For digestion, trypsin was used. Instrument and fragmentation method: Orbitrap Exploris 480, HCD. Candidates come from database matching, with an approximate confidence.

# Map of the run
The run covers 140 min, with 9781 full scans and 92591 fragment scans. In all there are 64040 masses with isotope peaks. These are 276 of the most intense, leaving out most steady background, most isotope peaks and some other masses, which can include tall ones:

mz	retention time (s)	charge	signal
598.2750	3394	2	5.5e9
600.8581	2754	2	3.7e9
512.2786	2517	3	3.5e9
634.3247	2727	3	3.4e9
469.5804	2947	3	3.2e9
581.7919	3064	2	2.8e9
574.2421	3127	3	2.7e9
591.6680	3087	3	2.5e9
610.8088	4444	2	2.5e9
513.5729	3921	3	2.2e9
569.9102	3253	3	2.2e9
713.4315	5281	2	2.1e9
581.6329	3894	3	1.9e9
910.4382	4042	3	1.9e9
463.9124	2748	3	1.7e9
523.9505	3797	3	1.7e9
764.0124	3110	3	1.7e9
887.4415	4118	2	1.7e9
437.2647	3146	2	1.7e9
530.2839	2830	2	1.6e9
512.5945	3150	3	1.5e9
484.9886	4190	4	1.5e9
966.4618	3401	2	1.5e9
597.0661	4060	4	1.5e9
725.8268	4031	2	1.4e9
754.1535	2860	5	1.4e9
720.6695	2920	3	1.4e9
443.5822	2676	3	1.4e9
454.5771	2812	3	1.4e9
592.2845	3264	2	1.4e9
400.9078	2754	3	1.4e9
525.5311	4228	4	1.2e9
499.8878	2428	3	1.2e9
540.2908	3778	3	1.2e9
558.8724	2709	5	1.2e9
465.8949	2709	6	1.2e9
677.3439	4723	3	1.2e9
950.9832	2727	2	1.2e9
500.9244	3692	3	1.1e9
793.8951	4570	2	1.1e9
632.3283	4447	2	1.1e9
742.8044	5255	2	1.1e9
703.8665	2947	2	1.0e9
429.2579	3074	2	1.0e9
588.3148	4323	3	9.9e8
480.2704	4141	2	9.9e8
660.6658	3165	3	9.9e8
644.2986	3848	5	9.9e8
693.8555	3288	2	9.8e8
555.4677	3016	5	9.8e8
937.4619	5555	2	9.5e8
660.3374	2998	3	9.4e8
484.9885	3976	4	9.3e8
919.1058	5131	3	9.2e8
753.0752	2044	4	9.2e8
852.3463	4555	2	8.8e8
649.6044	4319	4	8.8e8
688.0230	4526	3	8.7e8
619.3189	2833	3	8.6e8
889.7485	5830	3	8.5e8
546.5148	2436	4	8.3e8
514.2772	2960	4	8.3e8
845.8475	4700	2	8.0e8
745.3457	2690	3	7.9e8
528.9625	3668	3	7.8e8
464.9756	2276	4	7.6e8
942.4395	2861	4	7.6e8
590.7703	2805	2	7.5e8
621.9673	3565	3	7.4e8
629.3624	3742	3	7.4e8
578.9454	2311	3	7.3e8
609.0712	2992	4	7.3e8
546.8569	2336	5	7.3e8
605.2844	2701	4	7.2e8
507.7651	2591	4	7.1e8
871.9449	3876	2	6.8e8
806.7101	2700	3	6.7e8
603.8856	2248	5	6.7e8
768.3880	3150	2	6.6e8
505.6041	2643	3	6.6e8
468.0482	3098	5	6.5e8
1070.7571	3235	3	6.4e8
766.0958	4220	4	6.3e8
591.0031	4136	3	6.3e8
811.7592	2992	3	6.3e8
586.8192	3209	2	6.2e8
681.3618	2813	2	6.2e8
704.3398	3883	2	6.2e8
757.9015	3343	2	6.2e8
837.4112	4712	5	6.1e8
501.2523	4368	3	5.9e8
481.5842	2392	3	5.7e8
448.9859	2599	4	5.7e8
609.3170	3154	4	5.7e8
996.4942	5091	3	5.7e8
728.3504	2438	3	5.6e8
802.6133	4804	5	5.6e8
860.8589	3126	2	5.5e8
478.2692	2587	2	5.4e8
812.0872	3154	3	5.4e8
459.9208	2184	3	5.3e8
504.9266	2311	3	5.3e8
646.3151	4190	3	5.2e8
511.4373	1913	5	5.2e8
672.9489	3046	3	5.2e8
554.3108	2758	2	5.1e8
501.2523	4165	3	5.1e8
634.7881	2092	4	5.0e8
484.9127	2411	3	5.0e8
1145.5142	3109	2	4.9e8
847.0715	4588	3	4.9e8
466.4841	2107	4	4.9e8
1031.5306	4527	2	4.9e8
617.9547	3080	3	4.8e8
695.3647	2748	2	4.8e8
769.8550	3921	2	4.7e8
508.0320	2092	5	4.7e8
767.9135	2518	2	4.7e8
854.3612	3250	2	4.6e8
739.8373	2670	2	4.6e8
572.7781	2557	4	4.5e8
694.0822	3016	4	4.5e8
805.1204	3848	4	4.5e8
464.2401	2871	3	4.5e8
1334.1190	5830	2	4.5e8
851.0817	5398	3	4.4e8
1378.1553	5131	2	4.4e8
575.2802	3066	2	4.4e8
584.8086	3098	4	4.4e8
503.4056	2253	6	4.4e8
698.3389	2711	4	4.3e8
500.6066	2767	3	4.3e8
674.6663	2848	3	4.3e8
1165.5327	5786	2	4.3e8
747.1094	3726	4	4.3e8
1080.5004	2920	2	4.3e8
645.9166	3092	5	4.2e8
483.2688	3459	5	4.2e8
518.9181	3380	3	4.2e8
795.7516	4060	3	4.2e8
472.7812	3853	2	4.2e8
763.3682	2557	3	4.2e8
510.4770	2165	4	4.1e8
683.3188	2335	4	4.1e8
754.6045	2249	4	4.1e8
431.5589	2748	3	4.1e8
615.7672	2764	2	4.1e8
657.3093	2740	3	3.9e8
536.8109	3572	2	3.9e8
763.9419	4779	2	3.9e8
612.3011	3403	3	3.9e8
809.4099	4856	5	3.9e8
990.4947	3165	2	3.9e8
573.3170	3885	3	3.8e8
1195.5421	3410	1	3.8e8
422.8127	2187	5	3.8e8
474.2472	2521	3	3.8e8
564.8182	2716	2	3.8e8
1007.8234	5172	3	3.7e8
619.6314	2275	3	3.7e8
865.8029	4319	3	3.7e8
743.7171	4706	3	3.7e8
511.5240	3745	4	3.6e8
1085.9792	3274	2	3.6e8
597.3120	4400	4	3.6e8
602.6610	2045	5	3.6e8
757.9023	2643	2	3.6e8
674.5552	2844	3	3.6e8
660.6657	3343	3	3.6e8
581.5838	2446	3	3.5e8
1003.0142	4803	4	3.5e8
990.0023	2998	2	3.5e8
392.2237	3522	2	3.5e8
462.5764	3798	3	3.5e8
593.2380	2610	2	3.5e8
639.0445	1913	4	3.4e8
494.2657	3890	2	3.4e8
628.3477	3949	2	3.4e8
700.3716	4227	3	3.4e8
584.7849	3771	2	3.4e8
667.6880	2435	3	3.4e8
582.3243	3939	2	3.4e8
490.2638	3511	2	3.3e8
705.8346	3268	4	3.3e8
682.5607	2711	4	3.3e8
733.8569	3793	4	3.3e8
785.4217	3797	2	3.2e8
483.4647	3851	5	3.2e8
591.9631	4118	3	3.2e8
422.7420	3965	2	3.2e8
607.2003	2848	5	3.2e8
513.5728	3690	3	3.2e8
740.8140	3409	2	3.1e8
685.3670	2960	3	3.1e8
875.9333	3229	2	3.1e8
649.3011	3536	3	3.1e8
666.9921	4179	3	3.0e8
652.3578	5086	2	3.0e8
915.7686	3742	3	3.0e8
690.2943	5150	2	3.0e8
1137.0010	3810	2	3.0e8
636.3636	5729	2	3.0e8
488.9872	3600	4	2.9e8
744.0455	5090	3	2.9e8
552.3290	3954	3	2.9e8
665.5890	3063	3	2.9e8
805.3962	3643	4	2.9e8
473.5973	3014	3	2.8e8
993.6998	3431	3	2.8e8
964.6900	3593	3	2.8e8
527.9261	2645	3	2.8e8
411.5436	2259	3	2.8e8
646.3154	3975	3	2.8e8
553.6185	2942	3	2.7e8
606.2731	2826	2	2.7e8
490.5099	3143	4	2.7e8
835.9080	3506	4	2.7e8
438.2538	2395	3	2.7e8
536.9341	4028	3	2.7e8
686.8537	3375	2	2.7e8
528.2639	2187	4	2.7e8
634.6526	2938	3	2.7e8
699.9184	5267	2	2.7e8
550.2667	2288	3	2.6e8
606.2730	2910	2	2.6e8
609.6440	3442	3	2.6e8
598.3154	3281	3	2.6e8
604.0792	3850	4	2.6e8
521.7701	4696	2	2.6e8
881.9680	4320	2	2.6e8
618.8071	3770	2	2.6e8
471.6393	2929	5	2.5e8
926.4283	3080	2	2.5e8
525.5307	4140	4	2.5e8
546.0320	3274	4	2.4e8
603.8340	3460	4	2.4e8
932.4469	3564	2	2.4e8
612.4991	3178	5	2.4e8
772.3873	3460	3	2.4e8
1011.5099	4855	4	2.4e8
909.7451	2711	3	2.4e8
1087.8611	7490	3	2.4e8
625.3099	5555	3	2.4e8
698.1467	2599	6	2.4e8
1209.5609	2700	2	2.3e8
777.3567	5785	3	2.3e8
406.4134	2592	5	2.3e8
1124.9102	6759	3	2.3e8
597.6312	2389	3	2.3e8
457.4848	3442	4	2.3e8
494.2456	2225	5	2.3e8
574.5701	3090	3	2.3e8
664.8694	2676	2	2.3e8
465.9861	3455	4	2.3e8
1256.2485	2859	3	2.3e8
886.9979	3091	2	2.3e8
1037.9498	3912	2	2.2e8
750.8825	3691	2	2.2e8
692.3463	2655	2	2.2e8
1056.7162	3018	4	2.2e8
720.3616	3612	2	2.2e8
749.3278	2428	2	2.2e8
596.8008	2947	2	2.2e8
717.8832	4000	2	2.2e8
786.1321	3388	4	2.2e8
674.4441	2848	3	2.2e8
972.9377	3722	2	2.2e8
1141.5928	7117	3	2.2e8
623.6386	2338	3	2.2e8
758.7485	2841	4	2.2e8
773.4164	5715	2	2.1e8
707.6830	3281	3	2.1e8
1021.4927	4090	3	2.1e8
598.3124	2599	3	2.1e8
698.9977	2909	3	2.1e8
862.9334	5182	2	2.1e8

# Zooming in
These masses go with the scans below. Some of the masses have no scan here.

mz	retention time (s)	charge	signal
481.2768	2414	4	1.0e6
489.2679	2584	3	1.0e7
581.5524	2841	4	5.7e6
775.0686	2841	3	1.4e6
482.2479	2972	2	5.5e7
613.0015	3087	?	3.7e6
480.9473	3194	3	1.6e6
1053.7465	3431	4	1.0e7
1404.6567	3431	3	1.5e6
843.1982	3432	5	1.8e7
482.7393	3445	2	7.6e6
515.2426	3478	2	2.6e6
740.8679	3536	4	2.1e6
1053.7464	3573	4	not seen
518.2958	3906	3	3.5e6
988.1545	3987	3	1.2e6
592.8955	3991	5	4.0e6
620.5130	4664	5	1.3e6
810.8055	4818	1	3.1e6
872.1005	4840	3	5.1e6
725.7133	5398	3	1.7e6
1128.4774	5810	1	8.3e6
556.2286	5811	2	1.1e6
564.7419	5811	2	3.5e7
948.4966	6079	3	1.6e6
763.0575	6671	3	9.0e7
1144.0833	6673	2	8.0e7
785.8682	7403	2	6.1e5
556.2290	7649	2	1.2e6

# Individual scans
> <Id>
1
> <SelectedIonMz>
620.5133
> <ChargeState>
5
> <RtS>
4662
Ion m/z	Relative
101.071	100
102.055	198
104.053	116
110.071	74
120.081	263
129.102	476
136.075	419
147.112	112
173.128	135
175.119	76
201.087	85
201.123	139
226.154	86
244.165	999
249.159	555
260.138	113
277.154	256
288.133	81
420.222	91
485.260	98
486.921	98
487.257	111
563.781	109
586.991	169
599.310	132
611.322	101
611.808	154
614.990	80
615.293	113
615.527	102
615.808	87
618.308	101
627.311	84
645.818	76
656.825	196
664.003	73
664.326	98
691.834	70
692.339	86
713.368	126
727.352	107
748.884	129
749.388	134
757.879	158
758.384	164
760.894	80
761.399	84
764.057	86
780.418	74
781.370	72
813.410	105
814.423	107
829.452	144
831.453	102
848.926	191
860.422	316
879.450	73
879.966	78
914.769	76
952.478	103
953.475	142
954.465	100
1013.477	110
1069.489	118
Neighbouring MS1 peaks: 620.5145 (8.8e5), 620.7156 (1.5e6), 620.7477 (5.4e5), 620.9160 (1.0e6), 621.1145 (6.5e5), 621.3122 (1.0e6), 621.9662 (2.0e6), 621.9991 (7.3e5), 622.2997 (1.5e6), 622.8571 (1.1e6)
Interpreted peaks: 147.11 -> y(1) | 244.17 -> y(2) | 599.31 -> y(11)^2 | 656.83 -> y(12)^2 | 713.37 -> y(13)^2 | 748.88 -> y(14)^2 | 813.41 -> y(15)^2 | 848.93 -> y(16)^2 | 277.15 -> b(2) | 129.10 -> y(1)-H2O | 226.15 -> y(2)-H2O | 249.16 -> a(2) | 102.06 -> imm E | 104.05 -> imm M | 136.08 -> imm Y | 749.39 -> y(14)^2 13C
Putative IDs: {"LYMEARPLEEGLAEAIDDGKIGPRDDPK": "strong"}

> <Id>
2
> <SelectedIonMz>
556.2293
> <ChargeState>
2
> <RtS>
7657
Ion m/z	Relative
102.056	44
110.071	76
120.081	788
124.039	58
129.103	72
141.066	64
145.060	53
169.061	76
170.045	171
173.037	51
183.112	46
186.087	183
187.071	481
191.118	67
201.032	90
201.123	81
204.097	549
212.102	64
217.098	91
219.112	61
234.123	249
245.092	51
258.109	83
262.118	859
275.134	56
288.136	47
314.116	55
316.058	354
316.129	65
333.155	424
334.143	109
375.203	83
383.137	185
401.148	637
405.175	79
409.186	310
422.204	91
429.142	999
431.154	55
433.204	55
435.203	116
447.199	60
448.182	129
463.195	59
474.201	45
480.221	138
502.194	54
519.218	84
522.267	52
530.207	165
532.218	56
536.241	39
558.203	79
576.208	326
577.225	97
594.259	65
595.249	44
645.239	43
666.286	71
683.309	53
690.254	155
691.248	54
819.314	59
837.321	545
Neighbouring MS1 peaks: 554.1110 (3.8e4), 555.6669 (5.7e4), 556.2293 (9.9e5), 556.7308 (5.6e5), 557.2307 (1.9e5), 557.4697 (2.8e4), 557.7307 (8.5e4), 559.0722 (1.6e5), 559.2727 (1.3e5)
Interpreted peaks: 204.10 -> y(2) | 275.13 -> y(3) | 422.20 -> y(4) | 536.24 -> y(5) | 683.31 -> y(6) | 201.03 -> b(2) | 316.06 -> b(3) | 429.14 -> b(4) | 576.21 -> b(5) | 690.25 -> b(6) | 837.32 -> b(7) | 186.09 -> y(2)-H2O | 187.07 -> y(2)-NH3 | 258.11 -> y(3)-NH3 | 405.18 -> y(4)-NH3 | 519.22 -> y(5)-NH3 | 666.29 -> y(6)-NH3 | 558.20 -> b(5)-H2O | 819.31 -> b(7)-H2O | 173.04 -> a(2) | 401.15 -> a(4) | 191.12 -> FA-CO internal | 219.11 -> FA internal | 234.12 -> FN-CO internal | 262.12 -> FN internal | 333.16 -> NFA internal | 375.20 -> LFN internal | 409.19 -> FNF internal | 433.20 -> GDLF internal | 447.20 -> NFAN internal | 480.22 -> FNFA internal | 522.27 -> LFNF internal | 120.08 -> imm F
Putative IDs: {"C(+39.99)GDLFNFANA": "moderate"}

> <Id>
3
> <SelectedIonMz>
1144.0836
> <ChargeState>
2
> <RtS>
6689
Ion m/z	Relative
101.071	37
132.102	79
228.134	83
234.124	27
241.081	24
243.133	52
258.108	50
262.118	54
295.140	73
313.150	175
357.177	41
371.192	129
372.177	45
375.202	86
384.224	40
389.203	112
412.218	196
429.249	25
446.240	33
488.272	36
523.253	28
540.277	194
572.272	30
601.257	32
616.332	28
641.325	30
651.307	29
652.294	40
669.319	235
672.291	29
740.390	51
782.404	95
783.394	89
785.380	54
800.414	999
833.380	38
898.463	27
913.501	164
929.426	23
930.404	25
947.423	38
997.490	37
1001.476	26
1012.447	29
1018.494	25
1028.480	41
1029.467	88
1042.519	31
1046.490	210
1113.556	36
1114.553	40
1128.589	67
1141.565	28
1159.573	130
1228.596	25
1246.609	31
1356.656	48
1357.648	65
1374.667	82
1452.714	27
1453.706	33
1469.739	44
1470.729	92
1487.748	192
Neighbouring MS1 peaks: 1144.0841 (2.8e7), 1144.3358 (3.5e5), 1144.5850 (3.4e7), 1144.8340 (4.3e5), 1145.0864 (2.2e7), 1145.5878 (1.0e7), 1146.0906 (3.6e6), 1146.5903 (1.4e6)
Interpreted peaks: 132.10 -> y(1) | 389.20 -> y(3) | 488.27 -> y(4) | 616.33 -> y(5) | 800.41 -> y(7) | 913.50 -> y(8) | 1128.59 -> y(10) | 262.12 -> b(2) | 375.20 -> b(3) | 446.24 -> b(4) | 833.38 -> b(8) | 947.42 -> b(9) | 1046.49 -> b(10) | 1159.57 -> b(11) | 1246.61 -> b(12) | 1374.67 -> b(13) | 1487.75 -> b(14) | 243.13 -> y(2)-H2O | 371.19 -> y(3)-H2O | 372.18 -> y(3)-NH3 | 782.40 -> y(7)-H2O | 783.39 -> y(7)-NH3 | 1028.48 -> b(10)-H2O | 1029.47 -> b(10)-NH3 | 1141.57 -> b(11)-H2O | 1228.60 -> b(12)-H2O | 1356.66 -> b(13)-H2O | 1357.65 -> b(13)-NH3 | 1469.74 -> b(14)-H2O | 1470.73 -> b(14)-NH3 | 234.12 -> a(2) | 1018.49 -> a(10) | 228.13 -> QV internal | 258.11 -> QE internal | 295.14 -> PSQ-H2O internal | 313.15 -> PSQ internal | 357.18 -> VQE internal | 412.22 -> PSQV internal | 540.28 -> PSQVQ internal | 669.32 -> PSQVQE internal | 101.07 -> imm Q
Putative IDs: {"NFLAGSQDNVISQIPSQVQEL": "very strong"}

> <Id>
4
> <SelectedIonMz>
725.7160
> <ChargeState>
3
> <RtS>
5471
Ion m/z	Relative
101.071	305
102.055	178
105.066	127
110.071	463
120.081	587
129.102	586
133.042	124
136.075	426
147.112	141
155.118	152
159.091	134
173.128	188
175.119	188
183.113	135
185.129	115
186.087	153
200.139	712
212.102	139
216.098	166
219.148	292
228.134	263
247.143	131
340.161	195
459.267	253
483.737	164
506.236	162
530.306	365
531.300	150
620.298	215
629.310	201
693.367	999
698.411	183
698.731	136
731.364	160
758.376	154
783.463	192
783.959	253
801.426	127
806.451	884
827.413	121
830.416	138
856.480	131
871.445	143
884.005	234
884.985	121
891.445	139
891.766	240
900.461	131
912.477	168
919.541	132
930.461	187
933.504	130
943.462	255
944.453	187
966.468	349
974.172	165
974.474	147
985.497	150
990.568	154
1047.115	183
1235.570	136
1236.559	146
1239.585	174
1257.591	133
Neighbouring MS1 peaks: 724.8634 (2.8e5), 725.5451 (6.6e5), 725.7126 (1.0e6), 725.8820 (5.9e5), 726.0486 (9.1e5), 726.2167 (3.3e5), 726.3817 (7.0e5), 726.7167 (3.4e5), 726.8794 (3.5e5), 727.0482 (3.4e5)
Interpreted peaks: none
Putative IDs: unknown

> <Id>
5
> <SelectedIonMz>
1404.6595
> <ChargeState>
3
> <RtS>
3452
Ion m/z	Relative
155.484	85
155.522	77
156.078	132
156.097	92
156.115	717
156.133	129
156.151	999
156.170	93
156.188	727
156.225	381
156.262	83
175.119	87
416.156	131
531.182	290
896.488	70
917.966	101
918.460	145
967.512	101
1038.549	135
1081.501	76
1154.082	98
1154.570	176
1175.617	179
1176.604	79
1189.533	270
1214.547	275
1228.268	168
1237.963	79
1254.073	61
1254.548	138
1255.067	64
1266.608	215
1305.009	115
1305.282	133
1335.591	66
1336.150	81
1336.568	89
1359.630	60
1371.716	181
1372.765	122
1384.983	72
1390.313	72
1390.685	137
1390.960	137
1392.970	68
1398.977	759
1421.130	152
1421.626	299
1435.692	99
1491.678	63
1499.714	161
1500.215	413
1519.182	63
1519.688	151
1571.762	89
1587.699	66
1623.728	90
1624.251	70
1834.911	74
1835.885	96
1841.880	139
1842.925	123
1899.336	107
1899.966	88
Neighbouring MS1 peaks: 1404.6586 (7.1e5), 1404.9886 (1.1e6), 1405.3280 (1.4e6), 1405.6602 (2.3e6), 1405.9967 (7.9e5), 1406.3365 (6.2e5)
Interpreted peaks: 175.12 -> y(1) | 896.49 -> y(8) | 967.51 -> y(9) | 1038.55 -> y(10) | 1175.62 -> y(11) | 1371.72 -> y(13) | 1834.91 -> y(17) | 917.97 -> y(17)^2 | 1154.08 -> y(21)^2 | 1499.71 -> y(27)^2 | 416.16 -> b(3) | 531.18 -> b(4) | 1214.55 -> b(10) | 1081.50 -> b(18)^2 | 1189.53 -> b(20)^2 | 1254.07 -> b(21)^2 | 1335.59 -> b(22)^2 | 1421.13 -> b(24)^2 | 1519.18 -> b(26)^2 | 1587.70 -> b(27)^2 | 1398.98 -> p-NH3^3 | 918.46 -> y(17)^2 13C | 1421.63 -> b(24)^2 13C | 1500.22 -> y(27)^2 13C | 1519.69 -> b(26)^2 13C
Putative IDs: {"HYDDQGRKVDEYGNVEKQTDEYGNPVHAASVTYVATR": "strong"}

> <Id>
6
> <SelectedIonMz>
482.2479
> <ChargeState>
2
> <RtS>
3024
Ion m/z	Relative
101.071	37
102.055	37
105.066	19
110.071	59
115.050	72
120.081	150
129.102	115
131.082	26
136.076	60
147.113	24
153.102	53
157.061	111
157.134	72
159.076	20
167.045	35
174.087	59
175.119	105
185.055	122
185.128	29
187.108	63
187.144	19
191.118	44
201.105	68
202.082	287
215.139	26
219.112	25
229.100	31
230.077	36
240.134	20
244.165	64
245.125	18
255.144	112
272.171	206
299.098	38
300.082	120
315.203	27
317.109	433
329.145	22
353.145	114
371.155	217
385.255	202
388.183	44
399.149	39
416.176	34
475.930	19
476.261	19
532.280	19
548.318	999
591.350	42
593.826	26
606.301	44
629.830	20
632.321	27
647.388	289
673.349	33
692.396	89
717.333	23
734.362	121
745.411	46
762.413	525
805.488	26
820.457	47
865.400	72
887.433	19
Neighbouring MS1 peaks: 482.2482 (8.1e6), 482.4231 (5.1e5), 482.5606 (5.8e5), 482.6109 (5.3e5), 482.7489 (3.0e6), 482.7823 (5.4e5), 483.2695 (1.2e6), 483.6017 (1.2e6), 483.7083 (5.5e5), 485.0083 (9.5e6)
Interpreted peaks: 175.12 -> y(1) | 272.17 -> y(2) | 385.26 -> y(3) | 548.32 -> y(4) | 647.39 -> y(5) | 762.41 -> y(6) | 202.08 -> b(2) | 317.11 -> b(3) | 416.18 -> b(4) | 255.14 -> y(2)-NH3 | 185.06 -> b(2)-NH3 | 299.10 -> b(3)-H2O | 300.08 -> b(3)-NH3 | 399.15 -> b(4)-NH3 | 174.09 -> a(2) | 388.18 -> a(4) | 230.08 -> ND internal | 329.15 -> NDV internal | 136.08 -> imm Y
Putative IDs: {"SNDVYLPR": "very strong"}

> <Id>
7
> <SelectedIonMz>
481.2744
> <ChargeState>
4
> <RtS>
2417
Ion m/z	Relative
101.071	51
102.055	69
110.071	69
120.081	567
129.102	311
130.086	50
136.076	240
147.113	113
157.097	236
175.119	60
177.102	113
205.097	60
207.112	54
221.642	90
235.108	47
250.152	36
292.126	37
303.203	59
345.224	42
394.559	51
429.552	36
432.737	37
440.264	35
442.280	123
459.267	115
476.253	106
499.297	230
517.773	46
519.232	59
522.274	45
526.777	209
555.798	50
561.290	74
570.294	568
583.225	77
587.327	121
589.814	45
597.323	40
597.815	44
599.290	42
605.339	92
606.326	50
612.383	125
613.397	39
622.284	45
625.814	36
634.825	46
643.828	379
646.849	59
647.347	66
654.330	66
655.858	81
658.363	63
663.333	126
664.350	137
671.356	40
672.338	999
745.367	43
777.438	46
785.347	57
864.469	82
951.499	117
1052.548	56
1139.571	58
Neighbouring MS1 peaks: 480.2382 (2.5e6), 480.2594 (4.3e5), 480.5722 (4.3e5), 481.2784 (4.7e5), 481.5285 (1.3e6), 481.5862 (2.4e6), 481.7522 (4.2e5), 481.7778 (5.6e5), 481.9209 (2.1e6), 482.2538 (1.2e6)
Interpreted peaks: 175.12 -> y(1) | 345.22 -> y(3) | 442.28 -> y(4) | 221.64 -> y(4)^2 | 499.30 -> y(5) | 250.15 -> y(5)^2 | 612.38 -> y(6) | 555.80 -> b(9)^2 | 605.34 -> b(10)^2 | 655.86 -> b(11)^2 | 646.85 -> b(11)-H2O^2 | 647.35 -> b(11)-NH3^2 | 102.06 -> imm E
Putative IDs: {"KVREPKEENVTLGPAVR": "strong"}
Further peaks fit a co-eluting peptide: VGFSTSSLHSHGVK/3 at m/z 481.58, with 147.11 -> y(1) | 157.10 -> b(2) | 303.20 -> y(3) | 440.26 -> y(4) | 664.35 -> y(6) | 777.44 -> y(7) | 864.47 -> y(8) | 951.50 -> y(9) | 1052.55 -> y(10)

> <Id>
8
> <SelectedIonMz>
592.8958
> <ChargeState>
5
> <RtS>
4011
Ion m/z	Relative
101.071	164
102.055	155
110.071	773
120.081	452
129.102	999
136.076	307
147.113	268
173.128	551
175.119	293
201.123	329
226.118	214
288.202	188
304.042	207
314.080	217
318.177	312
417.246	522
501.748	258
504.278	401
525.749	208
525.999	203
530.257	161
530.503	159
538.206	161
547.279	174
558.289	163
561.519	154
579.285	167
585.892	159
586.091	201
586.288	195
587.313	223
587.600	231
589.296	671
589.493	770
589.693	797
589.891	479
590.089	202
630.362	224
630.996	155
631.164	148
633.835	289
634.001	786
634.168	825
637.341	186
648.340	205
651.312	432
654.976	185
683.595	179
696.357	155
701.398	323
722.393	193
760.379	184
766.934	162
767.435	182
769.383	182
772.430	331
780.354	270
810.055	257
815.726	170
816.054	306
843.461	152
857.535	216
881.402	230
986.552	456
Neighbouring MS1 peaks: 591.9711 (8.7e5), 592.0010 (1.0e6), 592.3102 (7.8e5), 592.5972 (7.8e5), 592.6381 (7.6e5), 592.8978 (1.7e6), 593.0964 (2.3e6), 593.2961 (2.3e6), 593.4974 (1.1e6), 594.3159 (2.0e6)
Interpreted peaks: 147.11 -> y(1) | 318.18 -> y(3) | 417.25 -> y(4) | 630.36 -> y(6) | 701.40 -> y(7) | 772.43 -> y(8) | 843.46 -> y(9) | 648.34 -> y(13)^2 | 815.73 -> b(23)^3 | 129.10 -> y(1)-H2O | 102.06 -> a(1) | 589.30 -> p-H2O^5 | 589.49 -> p-NH3^5 | 110.07 -> imm H | 120.08 -> imm F | 589.69 -> p-NH3^5 13C | 589.89 -> p-NH3^5 13C2 | 590.09 -> p-NH3^5 13C3 | 816.05 -> b(23)^3 13C
Putative IDs: {"ETHELGAHFESLADKVTDHAAANVVGNK": "strong"}

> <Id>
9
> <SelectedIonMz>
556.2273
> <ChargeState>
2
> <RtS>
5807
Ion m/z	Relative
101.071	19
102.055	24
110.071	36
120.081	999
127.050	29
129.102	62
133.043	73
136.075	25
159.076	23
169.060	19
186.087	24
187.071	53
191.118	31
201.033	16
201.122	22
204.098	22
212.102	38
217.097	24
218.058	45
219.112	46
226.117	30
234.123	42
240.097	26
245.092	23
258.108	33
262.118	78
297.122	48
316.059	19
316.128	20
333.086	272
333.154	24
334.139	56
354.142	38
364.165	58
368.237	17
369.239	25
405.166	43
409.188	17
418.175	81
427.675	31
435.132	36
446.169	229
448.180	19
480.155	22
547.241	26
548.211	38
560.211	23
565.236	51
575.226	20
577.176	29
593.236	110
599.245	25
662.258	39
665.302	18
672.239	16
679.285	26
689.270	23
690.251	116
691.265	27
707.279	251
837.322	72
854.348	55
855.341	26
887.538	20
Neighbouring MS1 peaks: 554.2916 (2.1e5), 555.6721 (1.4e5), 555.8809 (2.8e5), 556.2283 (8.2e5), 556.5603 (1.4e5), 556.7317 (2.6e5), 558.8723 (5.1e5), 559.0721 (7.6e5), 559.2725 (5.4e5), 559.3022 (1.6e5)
Interpreted peaks: 187.07 -> y(2) | 258.11 -> y(3) | 218.06 -> b(2) | 333.09 -> b(3) | 446.17 -> b(4) | 593.24 -> b(5) | 707.28 -> b(6) | 854.35 -> b(7) | 169.06 -> y(2)-H2O | 240.10 -> y(3)-H2O | 575.23 -> b(5)-H2O | 689.27 -> b(6)-H2O | 690.25 -> b(6)-NH3 | 837.32 -> b(7)-NH3 | 133.04 -> a(1) | 418.18 -> a(4) | 679.29 -> a(6) | 191.12 -> FA-CO internal | 219.11 -> FA internal | 234.12 -> FN-CO internal | 262.12 -> FN internal | 316.13 -> FAN(-17.03) internal | 333.15 -> NFA internal | 409.19 -> FNF internal | 120.08 -> imm F
Putative IDs: {"C(+57.02)GDLFNFAN(-17.03)A": "moderate"}

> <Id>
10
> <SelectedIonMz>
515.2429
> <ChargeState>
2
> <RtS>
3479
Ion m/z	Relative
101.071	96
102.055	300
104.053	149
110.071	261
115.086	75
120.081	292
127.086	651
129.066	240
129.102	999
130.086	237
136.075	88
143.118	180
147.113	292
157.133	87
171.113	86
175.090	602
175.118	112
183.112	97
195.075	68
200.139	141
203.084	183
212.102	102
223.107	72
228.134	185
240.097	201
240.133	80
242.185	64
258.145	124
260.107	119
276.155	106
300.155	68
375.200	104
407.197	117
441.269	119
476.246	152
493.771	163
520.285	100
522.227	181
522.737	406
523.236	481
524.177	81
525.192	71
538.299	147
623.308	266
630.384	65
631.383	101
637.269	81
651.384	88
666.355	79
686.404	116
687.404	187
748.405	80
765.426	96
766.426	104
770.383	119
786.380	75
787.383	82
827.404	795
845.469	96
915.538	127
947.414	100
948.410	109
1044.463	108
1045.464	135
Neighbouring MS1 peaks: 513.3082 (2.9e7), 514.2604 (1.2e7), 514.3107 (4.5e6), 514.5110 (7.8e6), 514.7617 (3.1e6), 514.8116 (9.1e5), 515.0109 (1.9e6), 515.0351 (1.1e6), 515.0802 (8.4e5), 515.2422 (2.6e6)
Interpreted peaks: 147.11 -> y(1) | 375.20 -> y(4) | 476.25 -> y(5) | 623.31 -> y(6) | 770.38 -> y(7) | 827.40 -> y(8) | 203.08 -> b(2) | 260.11 -> b(3) | 129.10 -> y(1)-H2O | 130.09 -> y(1)-NH3 | 175.09 -> a(2) | 104.05 -> imm M | 120.08 -> imm F
Putative IDs: {"AMGFFTGGNK": "very strong"}

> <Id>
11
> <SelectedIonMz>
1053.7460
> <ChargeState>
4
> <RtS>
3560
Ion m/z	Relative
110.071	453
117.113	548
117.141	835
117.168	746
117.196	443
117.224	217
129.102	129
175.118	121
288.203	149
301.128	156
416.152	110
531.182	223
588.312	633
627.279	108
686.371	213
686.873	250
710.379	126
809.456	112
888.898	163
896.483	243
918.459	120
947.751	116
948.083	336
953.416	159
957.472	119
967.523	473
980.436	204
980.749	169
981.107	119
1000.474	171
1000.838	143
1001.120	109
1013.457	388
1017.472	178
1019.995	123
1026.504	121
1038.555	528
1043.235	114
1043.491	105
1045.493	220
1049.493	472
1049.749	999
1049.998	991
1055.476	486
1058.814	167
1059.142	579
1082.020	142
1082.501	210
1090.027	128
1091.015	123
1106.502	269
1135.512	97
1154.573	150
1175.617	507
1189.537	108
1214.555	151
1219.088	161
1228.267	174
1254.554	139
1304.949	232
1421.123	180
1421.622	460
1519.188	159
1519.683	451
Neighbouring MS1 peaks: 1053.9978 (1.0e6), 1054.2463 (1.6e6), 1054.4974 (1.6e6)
Same neutral mass as scan 5, in a different charge state, but 2 min later. Recurring here: scan 5's b(20)^2, b(24)^2, b(26)^2, y(1), y(8), y(9), y(10) and y(11).
Interpreted peaks: 175.12 -> y(1) | 710.38 -> y(6) | 809.46 -> y(7) | 896.48 -> y(8) | 967.52 -> y(9) | 1038.56 -> y(10) | 1175.62 -> y(11) | 588.31 -> y(11)^2 | 686.37 -> y(13)^2 | 1090.03 -> y(20)^2 | 301.13 -> b(2) | 416.15 -> b(3) | 531.18 -> b(4) | 1000.47 -> b(8) | 1214.56 -> b(10) | 888.90 -> b(15)^2 | 953.42 -> b(16)^2 | 1017.47 -> b(17)^2 | 1189.54 -> b(20)^2 | 1421.12 -> b(24)^2 | 947.75 -> b(24)^3 | 1519.19 -> b(26)^2 | 1058.81 -> b(27)^3 | 1082.50 -> b(28)^3 | 1049.49 -> p-NH3^4 | 110.07 -> imm H | 686.87 -> y(13)^2 13C | 948.08 -> b(24)^3 13C | 1049.75 -> p-NH3^4 13C | 1050.00 -> p-NH3^4 13C2 | 1059.14 -> b(27)^3 13C | 1421.62 -> b(24)^2 13C | 1519.68 -> b(26)^2 13C
Putative IDs: {"HYDDQGRKVDEYGNVEKQTDEYGNPVHAASVTYVATR": "strong"}

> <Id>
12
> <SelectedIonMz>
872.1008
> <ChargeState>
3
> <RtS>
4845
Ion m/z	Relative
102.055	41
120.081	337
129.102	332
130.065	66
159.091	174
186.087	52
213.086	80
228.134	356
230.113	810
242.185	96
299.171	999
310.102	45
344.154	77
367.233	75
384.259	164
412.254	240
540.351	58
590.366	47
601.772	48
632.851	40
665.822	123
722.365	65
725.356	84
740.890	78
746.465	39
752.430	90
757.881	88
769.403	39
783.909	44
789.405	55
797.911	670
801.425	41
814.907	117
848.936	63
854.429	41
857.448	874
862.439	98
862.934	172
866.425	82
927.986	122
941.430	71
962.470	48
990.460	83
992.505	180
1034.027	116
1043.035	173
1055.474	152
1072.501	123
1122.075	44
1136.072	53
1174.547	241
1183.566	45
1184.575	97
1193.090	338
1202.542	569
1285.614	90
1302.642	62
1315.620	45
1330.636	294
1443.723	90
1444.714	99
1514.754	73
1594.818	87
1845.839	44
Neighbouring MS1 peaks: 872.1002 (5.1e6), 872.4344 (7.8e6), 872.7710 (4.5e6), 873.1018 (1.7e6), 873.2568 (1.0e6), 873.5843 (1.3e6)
Interpreted peaks: 230.11 -> y(2) | 344.15 -> y(3) | 228.13 -> b(2) | 299.17 -> b(3) | 412.25 -> b(4) | 540.35 -> b(5) | 752.43 -> b(7) | 632.85 -> b(11)^2 | 740.89 -> b(13)^2 | 769.40 -> b(14)^2 | 1594.82 -> b(15) | 797.91 -> b(15)^2 | 927.99 -> b(17)^2 | 992.51 -> b(18)^2 | 1043.04 -> b(19)^2 | 1136.07 -> b(20)^2 | 1193.09 -> b(21)^2 | 213.09 -> y(2)-NH3 | 1845.84 -> y(16)-NH3 | 789.41 -> b(15)-NH3^2 | 862.44 -> b(16)-H2O^2 | 862.93 -> b(16)-NH3^2 | 1034.03 -> b(19)-H2O^2 | 1184.58 -> b(21)-NH3^2 | 384.26 -> a(4) | 866.43 -> p-NH3^3 | 186.09 -> NA internal | 242.19 -> LK internal | 725.36 -> PDNRIE internal | 102.06 -> imm E | 120.08 -> imm F | 159.09 -> imm W
Putative IDs: {"LNALKPDNRIESEGGFIETWNPN": "very strong"}

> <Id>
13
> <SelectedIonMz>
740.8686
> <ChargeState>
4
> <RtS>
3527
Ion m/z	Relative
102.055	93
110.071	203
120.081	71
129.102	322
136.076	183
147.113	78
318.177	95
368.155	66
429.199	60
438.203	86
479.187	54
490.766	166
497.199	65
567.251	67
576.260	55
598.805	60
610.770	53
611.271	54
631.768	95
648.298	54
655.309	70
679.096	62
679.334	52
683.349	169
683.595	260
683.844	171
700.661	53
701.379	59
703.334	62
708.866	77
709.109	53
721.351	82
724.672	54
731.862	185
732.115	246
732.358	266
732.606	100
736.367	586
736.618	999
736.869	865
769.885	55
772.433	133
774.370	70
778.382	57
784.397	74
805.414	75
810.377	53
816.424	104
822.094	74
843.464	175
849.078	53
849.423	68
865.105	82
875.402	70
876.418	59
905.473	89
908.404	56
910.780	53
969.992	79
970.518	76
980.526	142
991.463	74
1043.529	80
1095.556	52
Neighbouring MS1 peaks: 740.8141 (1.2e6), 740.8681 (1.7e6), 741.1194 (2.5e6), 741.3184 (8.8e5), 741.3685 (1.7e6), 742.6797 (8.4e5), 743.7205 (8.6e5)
The same neutral mass as scan 8, in a different charge state, but 8 min earlier. Shared peaks include that scan's y(1), y(3), y(8) and y(9).
Interpreted peaks: 147.11 -> y(1) | 318.18 -> y(3) | 772.43 -> y(8) | 843.46 -> y(9) | 980.53 -> y(10) | 490.77 -> y(10)^2 | 1095.56 -> y(11) | 598.81 -> y(12)^2 | 805.41 -> y(16)^2 | 905.47 -> y(18)^2 | 969.99 -> y(19)^2 | 1043.53 -> y(20)^2 | 784.40 -> y(23)^3 | 822.09 -> y(24)^3 | 865.11 -> y(25)^3 | 910.78 -> y(26)^3 | 683.35 -> y(26)^4 | 368.16 -> b(3) | 497.20 -> b(4) | 875.40 -> b(8) | 438.20 -> b(8)^2 | 576.26 -> b(10)^2 | 129.10 -> y(1)-H2O | 479.19 -> b(4)-H2O | 429.20 -> b(8)-H2O^2 | 567.25 -> b(10)-H2O^2 | 610.77 -> b(11)-H2O^2 | 102.06 -> a(1) | 736.37 -> p-H2O^4 | 736.62 -> p-NH3^4 | 110.07 -> imm H | 120.08 -> imm F | 611.27 -> b(11)-H2O^2 13C | 683.60 -> y(26)^4 13C | 683.84 -> y(26)^4 13C2 | 736.87 -> p-NH3^4 13C
Putative IDs: {"ETHELGAHFESLADKVTDHAAANVVGNK": "very strong"}

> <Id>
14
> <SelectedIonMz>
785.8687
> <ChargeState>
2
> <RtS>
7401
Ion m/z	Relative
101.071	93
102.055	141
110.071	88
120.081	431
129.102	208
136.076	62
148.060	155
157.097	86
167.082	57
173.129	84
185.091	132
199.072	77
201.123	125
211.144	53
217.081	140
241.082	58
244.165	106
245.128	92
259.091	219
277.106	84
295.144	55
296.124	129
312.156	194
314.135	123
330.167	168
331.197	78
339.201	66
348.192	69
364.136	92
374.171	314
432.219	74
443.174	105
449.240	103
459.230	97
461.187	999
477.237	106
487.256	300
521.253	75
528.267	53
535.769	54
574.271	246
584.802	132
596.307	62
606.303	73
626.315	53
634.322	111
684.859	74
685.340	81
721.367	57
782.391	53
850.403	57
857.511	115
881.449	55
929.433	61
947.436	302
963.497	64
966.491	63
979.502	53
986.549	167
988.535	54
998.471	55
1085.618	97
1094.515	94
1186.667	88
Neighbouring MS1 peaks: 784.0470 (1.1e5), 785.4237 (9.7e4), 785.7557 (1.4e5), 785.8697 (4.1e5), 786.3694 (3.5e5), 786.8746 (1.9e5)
Interpreted peaks: 148.06 -> y(1) | 277.11 -> y(2) | 364.14 -> y(3) | 461.19 -> y(4) | 574.27 -> y(5) | 947.44 -> y(8) | 1094.52 -> y(9) | 217.08 -> b(2) | 330.17 -> b(3) | 477.24 -> b(4) | 721.37 -> b(6) | 259.09 -> y(2)-H2O | 443.17 -> y(4)-H2O | 929.43 -> y(8)-H2O | 199.07 -> b(2)-H2O | 312.16 -> b(3)-H2O | 459.23 -> b(4)-H2O | 606.30 -> b(5)-H2O | 850.40 -> b(7)-H2O | 102.06 -> a(1) | 449.24 -> a(4) | 157.10 -> PS-CO internal | 167.08 -> PS-H2O internal | 173.13 -> SL-CO internal | 185.09 -> PS internal | 201.12 -> SL internal | 211.14 -> LP internal | 245.13 -> FP internal | 295.14 -> FF internal | 296.12 -> PSE-H2O internal | 314.14 -> PSE internal | 348.19 -> SLF internal | 374.17 -> PFE internal | 487.26 -> PFEL internal | 120.08 -> imm F
Putative IDs: {"ESLFFPFELPSEE": "very strong"}

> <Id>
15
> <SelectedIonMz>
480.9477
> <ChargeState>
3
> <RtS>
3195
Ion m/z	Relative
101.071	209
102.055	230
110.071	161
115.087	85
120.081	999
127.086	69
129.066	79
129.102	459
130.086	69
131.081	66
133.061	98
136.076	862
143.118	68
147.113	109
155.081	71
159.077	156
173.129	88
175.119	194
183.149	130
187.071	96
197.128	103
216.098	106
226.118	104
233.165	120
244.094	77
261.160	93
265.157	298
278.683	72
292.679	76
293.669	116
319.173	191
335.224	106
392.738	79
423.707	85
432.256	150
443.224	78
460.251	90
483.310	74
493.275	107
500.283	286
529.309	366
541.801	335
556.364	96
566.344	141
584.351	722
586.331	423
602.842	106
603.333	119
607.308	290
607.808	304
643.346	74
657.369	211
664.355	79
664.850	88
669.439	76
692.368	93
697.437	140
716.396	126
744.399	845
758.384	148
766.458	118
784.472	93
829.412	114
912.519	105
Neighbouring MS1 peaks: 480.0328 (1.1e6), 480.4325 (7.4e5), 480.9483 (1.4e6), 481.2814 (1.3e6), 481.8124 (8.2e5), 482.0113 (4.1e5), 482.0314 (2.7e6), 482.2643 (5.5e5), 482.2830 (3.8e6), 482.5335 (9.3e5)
Interpreted peaks: 175.12 -> y(1) | 319.17 -> y(3) | 432.26 -> y(4) | 529.31 -> y(5) | 265.16 -> y(5)^2 | 586.33 -> y(6) | 293.67 -> y(6)^2 | 657.37 -> y(7) | 744.40 -> y(8) | 584.35 -> b(5) | 292.68 -> b(5)^2 | 697.44 -> b(6) | 784.47 -> b(7) | 392.74 -> b(7)^2 | 912.52 -> b(9) | 127.09 -> b(2)-NH3^2 | 566.34 -> b(5)-H2O | 766.46 -> b(7)-H2O | 669.44 -> a(6) | 216.10 -> SAG internal | 226.12 -> AGP internal
Putative IDs: {"IRVNTISAGPLGSR": "very strong"}

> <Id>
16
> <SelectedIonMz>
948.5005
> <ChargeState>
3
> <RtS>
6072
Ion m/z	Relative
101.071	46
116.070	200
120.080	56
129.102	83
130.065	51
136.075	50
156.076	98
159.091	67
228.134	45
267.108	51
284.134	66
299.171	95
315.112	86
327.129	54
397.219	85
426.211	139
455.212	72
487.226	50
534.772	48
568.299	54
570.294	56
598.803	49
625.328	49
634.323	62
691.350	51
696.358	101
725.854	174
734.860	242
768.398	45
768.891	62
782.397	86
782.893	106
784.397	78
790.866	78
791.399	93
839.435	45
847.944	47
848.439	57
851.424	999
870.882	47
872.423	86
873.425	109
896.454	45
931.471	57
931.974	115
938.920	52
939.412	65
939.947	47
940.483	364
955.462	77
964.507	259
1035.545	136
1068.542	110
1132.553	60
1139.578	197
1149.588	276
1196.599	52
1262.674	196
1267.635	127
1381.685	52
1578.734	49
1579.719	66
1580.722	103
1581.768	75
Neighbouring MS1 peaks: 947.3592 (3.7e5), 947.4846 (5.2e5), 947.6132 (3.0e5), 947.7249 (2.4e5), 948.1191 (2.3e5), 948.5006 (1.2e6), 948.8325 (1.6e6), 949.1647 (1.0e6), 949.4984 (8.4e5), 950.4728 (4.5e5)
Interpreted peaks: 156.08 -> y(1) | 284.13 -> y(2) | 397.22 -> y(3) | 625.33 -> y(5) | 851.42 -> y(7) | 426.21 -> y(7)^2 | 964.51 -> y(8) | 1035.55 -> y(9) | 1149.59 -> y(10) | 1262.67 -> y(11) | 487.23 -> b(4) | 784.40 -> b(7) | 955.46 -> b(9) | 1068.54 -> b(10) | 534.77 -> b(10)^2 | 1139.58 -> b(11) | 570.29 -> b(11)^2 | 1196.60 -> b(12) | 598.80 -> b(12)^2 | 1267.64 -> b(13) | 634.32 -> b(13)^2 | 1381.69 -> b(14) | 691.35 -> b(14)^2 | 734.86 -> b(15)^2 | 791.40 -> b(16)^2 | 847.94 -> b(17)^2 | 940.48 -> b(19)^2 | 267.11 -> y(2)-NH3 | 1132.55 -> y(10)-NH3 | 725.85 -> b(15)-H2O^2 | 782.40 -> b(16)-H2O^2 | 782.89 -> b(16)-NH3^2 | 839.44 -> b(17)-NH3^2 | 896.45 -> b(18)-NH3^2 | 931.47 -> b(19)-H2O^2 | 931.97 -> b(19)-NH3^2 | 228.13 -> NL internal | 299.17 -> NLA internal | 455.21 -> PEEV internal | 568.30 -> PEEVI internal | 696.36 -> PEEVIQ internal | 101.07 -> imm Q | 848.44 -> b(17)^2 13C
Putative IDs: {"TNDRPSIGNLAGANSLLNALPEEVIQH": "strong"}

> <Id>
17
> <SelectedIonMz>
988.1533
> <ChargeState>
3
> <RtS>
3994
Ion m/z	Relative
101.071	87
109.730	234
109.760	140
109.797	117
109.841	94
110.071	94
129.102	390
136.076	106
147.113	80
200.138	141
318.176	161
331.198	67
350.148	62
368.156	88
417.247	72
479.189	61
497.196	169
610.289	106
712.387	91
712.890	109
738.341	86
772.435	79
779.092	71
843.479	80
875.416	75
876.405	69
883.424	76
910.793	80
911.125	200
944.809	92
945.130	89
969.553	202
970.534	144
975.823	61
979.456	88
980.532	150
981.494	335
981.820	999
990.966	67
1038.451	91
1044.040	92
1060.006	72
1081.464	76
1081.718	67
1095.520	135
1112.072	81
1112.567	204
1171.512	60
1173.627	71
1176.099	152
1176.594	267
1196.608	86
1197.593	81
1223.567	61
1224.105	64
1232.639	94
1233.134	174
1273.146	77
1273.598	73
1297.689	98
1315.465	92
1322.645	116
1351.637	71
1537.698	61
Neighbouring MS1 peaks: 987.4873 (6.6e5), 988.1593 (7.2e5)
Interpreted peaks: 147.11 -> y(1) | 318.18 -> y(3) | 417.25 -> y(4) | 772.44 -> y(8) | 843.48 -> y(9) | 980.53 -> y(10) | 1196.61 -> y(12) | 712.39 -> y(14)^2 | 1112.07 -> y(21)^2 | 1176.10 -> y(23)^2 | 1232.64 -> y(24)^2 | 910.79 -> y(26)^3 | 368.16 -> b(3) | 497.20 -> b(4) | 610.29 -> b(5) | 738.34 -> b(7) | 875.42 -> b(8) | 1351.64 -> b(12) | 1537.70 -> b(14) | 990.97 -> b(18)^2 | 129.10 -> y(1)-H2O | 1224.11 -> y(24)-NH3^2 | 350.15 -> b(3)-H2O | 479.19 -> b(4)-H2O | 981.49 -> p-H2O^3 | 981.82 -> p-NH3^3 | 110.07 -> imm H | 712.89 -> y(14)^2 13C | 911.13 -> y(26)^3 13C | 1112.57 -> y(21)^2 13C | 1176.59 -> y(23)^2 13C | 1233.13 -> y(24)^2 13C
Putative IDs: {"ETHELGAHFESLADKVTDHAAANVVGNK as its M+2 isotope": "very strong"}

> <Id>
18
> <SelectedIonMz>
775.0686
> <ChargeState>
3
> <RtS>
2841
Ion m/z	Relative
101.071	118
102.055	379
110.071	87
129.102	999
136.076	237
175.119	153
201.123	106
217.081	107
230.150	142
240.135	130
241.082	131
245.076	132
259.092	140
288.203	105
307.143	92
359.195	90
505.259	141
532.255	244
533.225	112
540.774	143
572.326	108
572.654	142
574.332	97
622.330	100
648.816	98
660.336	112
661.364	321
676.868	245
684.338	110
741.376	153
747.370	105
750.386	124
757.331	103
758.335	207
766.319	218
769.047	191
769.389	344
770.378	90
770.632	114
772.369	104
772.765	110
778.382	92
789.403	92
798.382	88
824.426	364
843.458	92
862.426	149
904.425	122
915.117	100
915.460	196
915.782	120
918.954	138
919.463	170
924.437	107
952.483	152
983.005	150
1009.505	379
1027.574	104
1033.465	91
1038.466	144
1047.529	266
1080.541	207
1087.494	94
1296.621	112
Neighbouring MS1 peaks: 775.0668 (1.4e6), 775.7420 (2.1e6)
Interpreted peaks: 175.12 -> y(1) | 574.33 -> y(5) | 661.36 -> y(6) | 824.43 -> y(7) | 952.48 -> y(8) | 1009.51 -> y(9) | 505.26 -> y(9)^2 | 1080.54 -> y(10) | 540.77 -> y(10)^2 | 1296.62 -> y(12) | 648.82 -> y(12)^2 | 684.34 -> y(13)^2 | 798.38 -> y(15)^2 | 862.43 -> y(16)^2 | 918.95 -> y(17)^2 | 983.01 -> y(18)^2 | 1047.53 -> y(19)^2 | 230.15 -> b(2) | 359.20 -> b(3) | 843.46 -> b(7) | 1027.57 -> b(9) | 622.33 -> b(11)^2 | 750.39 -> b(14)^2 | 532.26 -> y(10)-NH3^2 | 741.38 -> b(14)-H2O^2 | 769.39 -> p-NH3^3 | 217.08 -> SE internal | 101.07 -> imm Q | 102.06 -> imm E | 136.08 -> imm Y | 919.46 -> y(17)^2 13C
Putative IDs: {"TKEKLQDIASEAGQYSAEKAR": "very strong"}

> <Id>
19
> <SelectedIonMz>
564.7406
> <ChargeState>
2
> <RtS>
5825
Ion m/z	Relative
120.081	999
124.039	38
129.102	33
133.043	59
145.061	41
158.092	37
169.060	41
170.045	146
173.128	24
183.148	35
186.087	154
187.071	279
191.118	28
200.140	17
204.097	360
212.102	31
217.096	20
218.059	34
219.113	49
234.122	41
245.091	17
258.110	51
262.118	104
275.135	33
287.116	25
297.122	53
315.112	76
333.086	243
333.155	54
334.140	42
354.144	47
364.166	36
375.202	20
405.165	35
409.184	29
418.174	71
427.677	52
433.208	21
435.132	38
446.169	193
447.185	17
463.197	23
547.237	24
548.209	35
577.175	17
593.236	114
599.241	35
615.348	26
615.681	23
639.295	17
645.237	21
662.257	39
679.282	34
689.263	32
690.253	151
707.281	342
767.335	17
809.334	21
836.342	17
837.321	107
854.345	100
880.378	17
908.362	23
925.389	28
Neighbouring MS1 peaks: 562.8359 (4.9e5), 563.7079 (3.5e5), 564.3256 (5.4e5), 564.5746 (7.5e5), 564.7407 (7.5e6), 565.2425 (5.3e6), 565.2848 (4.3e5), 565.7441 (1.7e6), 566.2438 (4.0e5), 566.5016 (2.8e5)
Interpreted peaks: 204.10 -> y(2) | 275.14 -> y(3) | 218.06 -> b(2) | 333.09 -> b(3) | 446.17 -> b(4) | 593.24 -> b(5) | 707.28 -> b(6) | 854.35 -> b(7) | 925.39 -> b(8) | 186.09 -> y(2)-H2O | 187.07 -> y(2)-NH3 | 258.11 -> y(3)-NH3 | 689.26 -> b(6)-H2O | 690.25 -> b(6)-NH3 | 836.34 -> b(7)-H2O | 837.32 -> b(7)-NH3 | 908.36 -> b(8)-NH3 | 133.04 -> a(1) | 418.17 -> a(4) | 679.28 -> a(6) | 191.12 -> FA-CO internal | 219.11 -> FA internal | 234.12 -> FN-CO internal | 262.12 -> FN internal | 333.16 -> NFA internal | 375.20 -> LFN internal | 409.18 -> FNF internal | 433.21 -> GDLF internal | 120.08 -> imm F
Putative IDs: {"C(+57.02)GDLFNFANA": "very strong"}

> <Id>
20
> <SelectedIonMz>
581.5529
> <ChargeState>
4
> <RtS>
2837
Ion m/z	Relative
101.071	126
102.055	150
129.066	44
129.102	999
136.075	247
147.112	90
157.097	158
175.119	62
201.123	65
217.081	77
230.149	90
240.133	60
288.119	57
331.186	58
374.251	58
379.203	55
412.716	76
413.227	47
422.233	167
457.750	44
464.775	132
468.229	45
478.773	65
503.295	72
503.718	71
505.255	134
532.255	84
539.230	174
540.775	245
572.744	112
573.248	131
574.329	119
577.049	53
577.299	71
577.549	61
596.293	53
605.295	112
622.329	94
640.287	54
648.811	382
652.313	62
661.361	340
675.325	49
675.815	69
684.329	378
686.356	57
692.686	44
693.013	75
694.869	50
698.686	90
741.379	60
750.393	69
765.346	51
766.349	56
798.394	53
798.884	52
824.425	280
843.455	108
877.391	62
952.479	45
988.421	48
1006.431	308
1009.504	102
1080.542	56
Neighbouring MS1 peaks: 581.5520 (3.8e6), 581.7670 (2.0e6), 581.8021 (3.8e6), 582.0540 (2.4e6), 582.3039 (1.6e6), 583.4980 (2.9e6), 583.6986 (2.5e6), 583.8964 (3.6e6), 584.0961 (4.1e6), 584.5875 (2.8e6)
Same neutral mass as scan 18, in a different charge state and at about the same time. The peaks in common include scan 18's y(7), y(8), y(9), y(9)^2, y(10), y(10)^2, y(12)^2 and y(13)^2.
Interpreted peaks: 175.12 -> y(1) | 374.25 -> y(3) | 503.30 -> y(4) | 574.33 -> y(5) | 661.36 -> y(6) | 331.19 -> y(6)^2 | 824.43 -> y(7) | 412.72 -> y(7)^2 | 952.48 -> y(8) | 1009.50 -> y(9) | 505.26 -> y(9)^2 | 1080.54 -> y(10) | 540.78 -> y(10)^2 | 605.30 -> y(11)^2 | 648.81 -> y(12)^2 | 684.33 -> y(13)^2 | 698.69 -> y(19)^3 | 741.38 -> y(20)^3 | 230.15 -> b(2) | 843.46 -> b(7) | 422.23 -> b(7)^2 | 478.77 -> b(8)^2 | 622.33 -> b(11)^2 | 686.36 -> b(13)^2 | 750.39 -> b(14)^2 | 468.23 -> y(8)-NH3^2 | 596.29 -> y(11)-H2O^2 | 675.33 -> y(13)-H2O^2 | 675.82 -> y(13)-NH3^2 | 413.23 -> b(7)-H2O^2 | 577.05 -> p-H2O^4 | 577.30 -> p-NH3^4 | 129.07 -> AG internal | 217.08 -> SE internal | 288.12 -> ASE internal | 101.07 -> imm Q | 102.06 -> imm E | 136.08 -> imm Y | 577.55 -> p-NH3^4 13C
Putative IDs: {"TKEKLQDIASEAGQYSAEKAR": "very strong"}

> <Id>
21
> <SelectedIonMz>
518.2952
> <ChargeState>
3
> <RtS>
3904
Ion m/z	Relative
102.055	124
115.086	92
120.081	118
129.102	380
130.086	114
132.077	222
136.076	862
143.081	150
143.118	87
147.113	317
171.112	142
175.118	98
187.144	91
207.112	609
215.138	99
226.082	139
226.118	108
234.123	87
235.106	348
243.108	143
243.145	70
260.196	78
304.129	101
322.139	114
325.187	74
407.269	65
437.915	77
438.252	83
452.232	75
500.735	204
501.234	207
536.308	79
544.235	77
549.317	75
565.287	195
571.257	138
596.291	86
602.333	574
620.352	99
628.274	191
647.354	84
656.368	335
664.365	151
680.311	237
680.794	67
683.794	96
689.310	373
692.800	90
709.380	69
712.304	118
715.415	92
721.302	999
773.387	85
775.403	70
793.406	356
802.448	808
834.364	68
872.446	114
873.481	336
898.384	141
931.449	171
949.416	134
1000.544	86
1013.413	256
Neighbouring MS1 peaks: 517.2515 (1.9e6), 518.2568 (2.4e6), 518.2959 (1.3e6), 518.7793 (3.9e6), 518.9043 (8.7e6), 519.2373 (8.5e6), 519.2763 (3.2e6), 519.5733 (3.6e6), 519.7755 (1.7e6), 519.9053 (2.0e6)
Interpreted peaks: 147.11 -> y(1) | 709.38 -> y(7) | 872.45 -> y(8) | 1000.54 -> y(9) | 656.37 -> y(12)^2 | 437.92 -> y(12)^3 | 143.08 -> b(2) | 129.10 -> y(1)-H2O | 130.09 -> y(1)-NH3 | 549.32 -> b(11)-H2O^2 | 115.09 -> a(2) | 136.08 -> imm Y | 438.25 -> y(12)^3 13C
Putative IDs: {"AAVPTIKYLTGYGAK": "strong"}
Further peaks fit a co-eluting peptide: IGENKDAM(+15.99)DGWFR/3 at m/z 518.90, with 171.11 -> b(2) | 175.12 -> y(1) | 565.29 -> y(4) | 680.31 -> y(5) | 898.38 -> y(7) | 1013.41 -> y(8)

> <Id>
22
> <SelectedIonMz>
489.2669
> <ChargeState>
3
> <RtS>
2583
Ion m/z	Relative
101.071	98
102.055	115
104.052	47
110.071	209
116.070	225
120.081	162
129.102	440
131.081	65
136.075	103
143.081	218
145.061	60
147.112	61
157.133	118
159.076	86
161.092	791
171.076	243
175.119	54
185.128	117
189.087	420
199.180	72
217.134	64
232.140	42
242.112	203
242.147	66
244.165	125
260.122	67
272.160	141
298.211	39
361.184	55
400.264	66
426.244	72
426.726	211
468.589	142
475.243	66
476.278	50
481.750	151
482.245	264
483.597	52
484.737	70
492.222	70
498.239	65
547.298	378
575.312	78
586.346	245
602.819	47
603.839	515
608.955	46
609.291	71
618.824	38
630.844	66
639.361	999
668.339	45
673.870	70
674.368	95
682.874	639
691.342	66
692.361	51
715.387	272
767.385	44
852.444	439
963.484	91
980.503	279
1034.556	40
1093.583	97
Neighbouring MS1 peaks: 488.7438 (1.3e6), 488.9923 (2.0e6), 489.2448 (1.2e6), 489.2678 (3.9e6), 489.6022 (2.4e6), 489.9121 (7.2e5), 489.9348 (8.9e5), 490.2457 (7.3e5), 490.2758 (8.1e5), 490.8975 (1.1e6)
Interpreted peaks: 147.11 -> y(1) | 244.17 -> y(2) | 400.26 -> y(3) | 586.35 -> y(4) | 715.39 -> y(5) | 852.44 -> y(6) | 426.73 -> y(6)^2 | 980.50 -> y(7) | 1093.58 -> y(8) | 547.30 -> y(8)^2 | 603.84 -> y(9)^2 | 639.36 -> y(10)^2 | 682.87 -> y(11)^2 | 189.09 -> b(2) | 260.12 -> b(3) | 129.10 -> y(1)-H2O | 963.48 -> y(7)-NH3 | 481.75 -> y(7)-H2O^2 | 482.25 -> y(7)-NH3^2 | 630.84 -> y(10)-NH3^2 | 673.87 -> y(11)-H2O^2 | 171.08 -> b(2)-H2O | 242.11 -> b(3)-H2O | 602.82 -> b(10)-H2O^2 | 161.09 -> a(2) | 131.08 -> SA-CO internal | 157.13 -> AL-CO internal | 159.08 -> SA internal | 185.13 -> AL internal | 242.15 -> IQ internal | 272.16 -> SAL internal | 298.21 -> ALI internal | 609.29 -> HEWR internal | 101.07 -> imm Q | 102.06 -> imm E | 110.07 -> imm H | 674.37 -> y(11)-H2O^2 13C
Putative IDs: {"TSALIQHEWRPK": "very strong"}

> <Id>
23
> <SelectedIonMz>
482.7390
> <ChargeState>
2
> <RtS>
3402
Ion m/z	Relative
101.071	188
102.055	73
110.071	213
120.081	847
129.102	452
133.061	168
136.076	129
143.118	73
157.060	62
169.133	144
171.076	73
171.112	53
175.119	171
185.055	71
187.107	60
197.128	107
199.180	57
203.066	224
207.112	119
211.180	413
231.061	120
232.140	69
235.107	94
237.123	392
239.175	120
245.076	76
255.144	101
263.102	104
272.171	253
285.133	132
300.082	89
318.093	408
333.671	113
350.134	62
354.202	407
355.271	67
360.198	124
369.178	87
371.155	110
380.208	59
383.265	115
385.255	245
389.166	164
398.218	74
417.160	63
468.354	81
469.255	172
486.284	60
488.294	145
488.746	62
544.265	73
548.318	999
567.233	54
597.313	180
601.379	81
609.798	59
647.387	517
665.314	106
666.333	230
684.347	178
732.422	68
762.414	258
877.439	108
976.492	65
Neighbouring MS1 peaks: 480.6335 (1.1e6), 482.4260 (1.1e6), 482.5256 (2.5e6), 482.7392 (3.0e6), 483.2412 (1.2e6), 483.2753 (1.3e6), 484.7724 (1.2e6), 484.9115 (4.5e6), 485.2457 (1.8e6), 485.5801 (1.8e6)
Against scan 6, this peptide measures about 0.98 Da heavier. Recurring here: that scan's y(1), y(2), y(3), y(4), y(5) and y(6). Moved by the same mass: that scan's b(2) to 203.07, b(3) to 318.09, b(4) to 417.16.
Interpreted peaks: 175.12 -> y(1) | 272.17 -> y(2) | 385.26 -> y(3) | 548.32 -> y(4) | 647.39 -> y(5) | 762.41 -> y(6) | 877.44 -> y(7) | 203.07 -> b(2) | 318.09 -> b(3) | 417.16 -> b(4) | 255.14 -> y(2)-NH3 | 185.06 -> b(2)-H2O | 300.08 -> b(3)-H2O | 389.17 -> a(4) | 136.08 -> imm Y
Putative IDs: {"SN(+0.98)DVYLPR": "very strong"}

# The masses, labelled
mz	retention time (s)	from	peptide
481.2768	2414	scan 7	KVREPKEENVTLGPAVR
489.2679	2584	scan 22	TSALIQHEWRPK
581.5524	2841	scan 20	TKEKLQDIASEAGQYSAEKAR
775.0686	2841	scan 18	TKEKLQDIASEAGQYSAEKAR
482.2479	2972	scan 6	SNDVYLPR
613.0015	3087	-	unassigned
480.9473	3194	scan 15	IRVNTISAGPLGSR
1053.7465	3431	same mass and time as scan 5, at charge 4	HYDDQGRKVDEYGNVEKQTDEYGNPVHAASVTYVATR
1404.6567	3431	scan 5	HYDDQGRKVDEYGNVEKQTDEYGNPVHAASVTYVATR
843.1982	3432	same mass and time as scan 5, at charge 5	HYDDQGRKVDEYGNVEKQTDEYGNPVHAASVTYVATR
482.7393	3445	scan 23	SN(+0.98)DVYLPR
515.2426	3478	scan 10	AMGFFTGGNK
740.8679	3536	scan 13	ETHELGAHFESLADKVTDHAAANVVGNK
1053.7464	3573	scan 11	HYDDQGRKVDEYGNVEKQTDEYGNPVHAASVTYVATR
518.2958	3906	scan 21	AAVPTIKYLTGYGAK
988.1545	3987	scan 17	ETHELGAHFESLADKVTDHAAANVVGNK as its M+2 isotope
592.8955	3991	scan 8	ETHELGAHFESLADKVTDHAAANVVGNK
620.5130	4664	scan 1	LYMEARPLEEGLAEAIDDGKIGPRDDPK
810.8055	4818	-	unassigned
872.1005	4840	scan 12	LNALKPDNRIESEGGFIETWNPN
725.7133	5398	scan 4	unassigned
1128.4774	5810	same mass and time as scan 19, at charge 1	C(+57.02)GDLFNFANA
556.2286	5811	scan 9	C(+57.02)GDLFNFAN(-17.03)A (uncertain)
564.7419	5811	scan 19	C(+57.02)GDLFNFANA
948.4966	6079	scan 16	TNDRPSIGNLAGANSLLNALPEEVIQH
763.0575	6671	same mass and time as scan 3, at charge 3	NFLAGSQDNVISQIPSQVQEL
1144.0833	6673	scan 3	NFLAGSQDNVISQIPSQVQEL
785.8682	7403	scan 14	ESLFFPFELPSEE
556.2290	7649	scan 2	C(+39.99)GDLFNFANA (uncertain)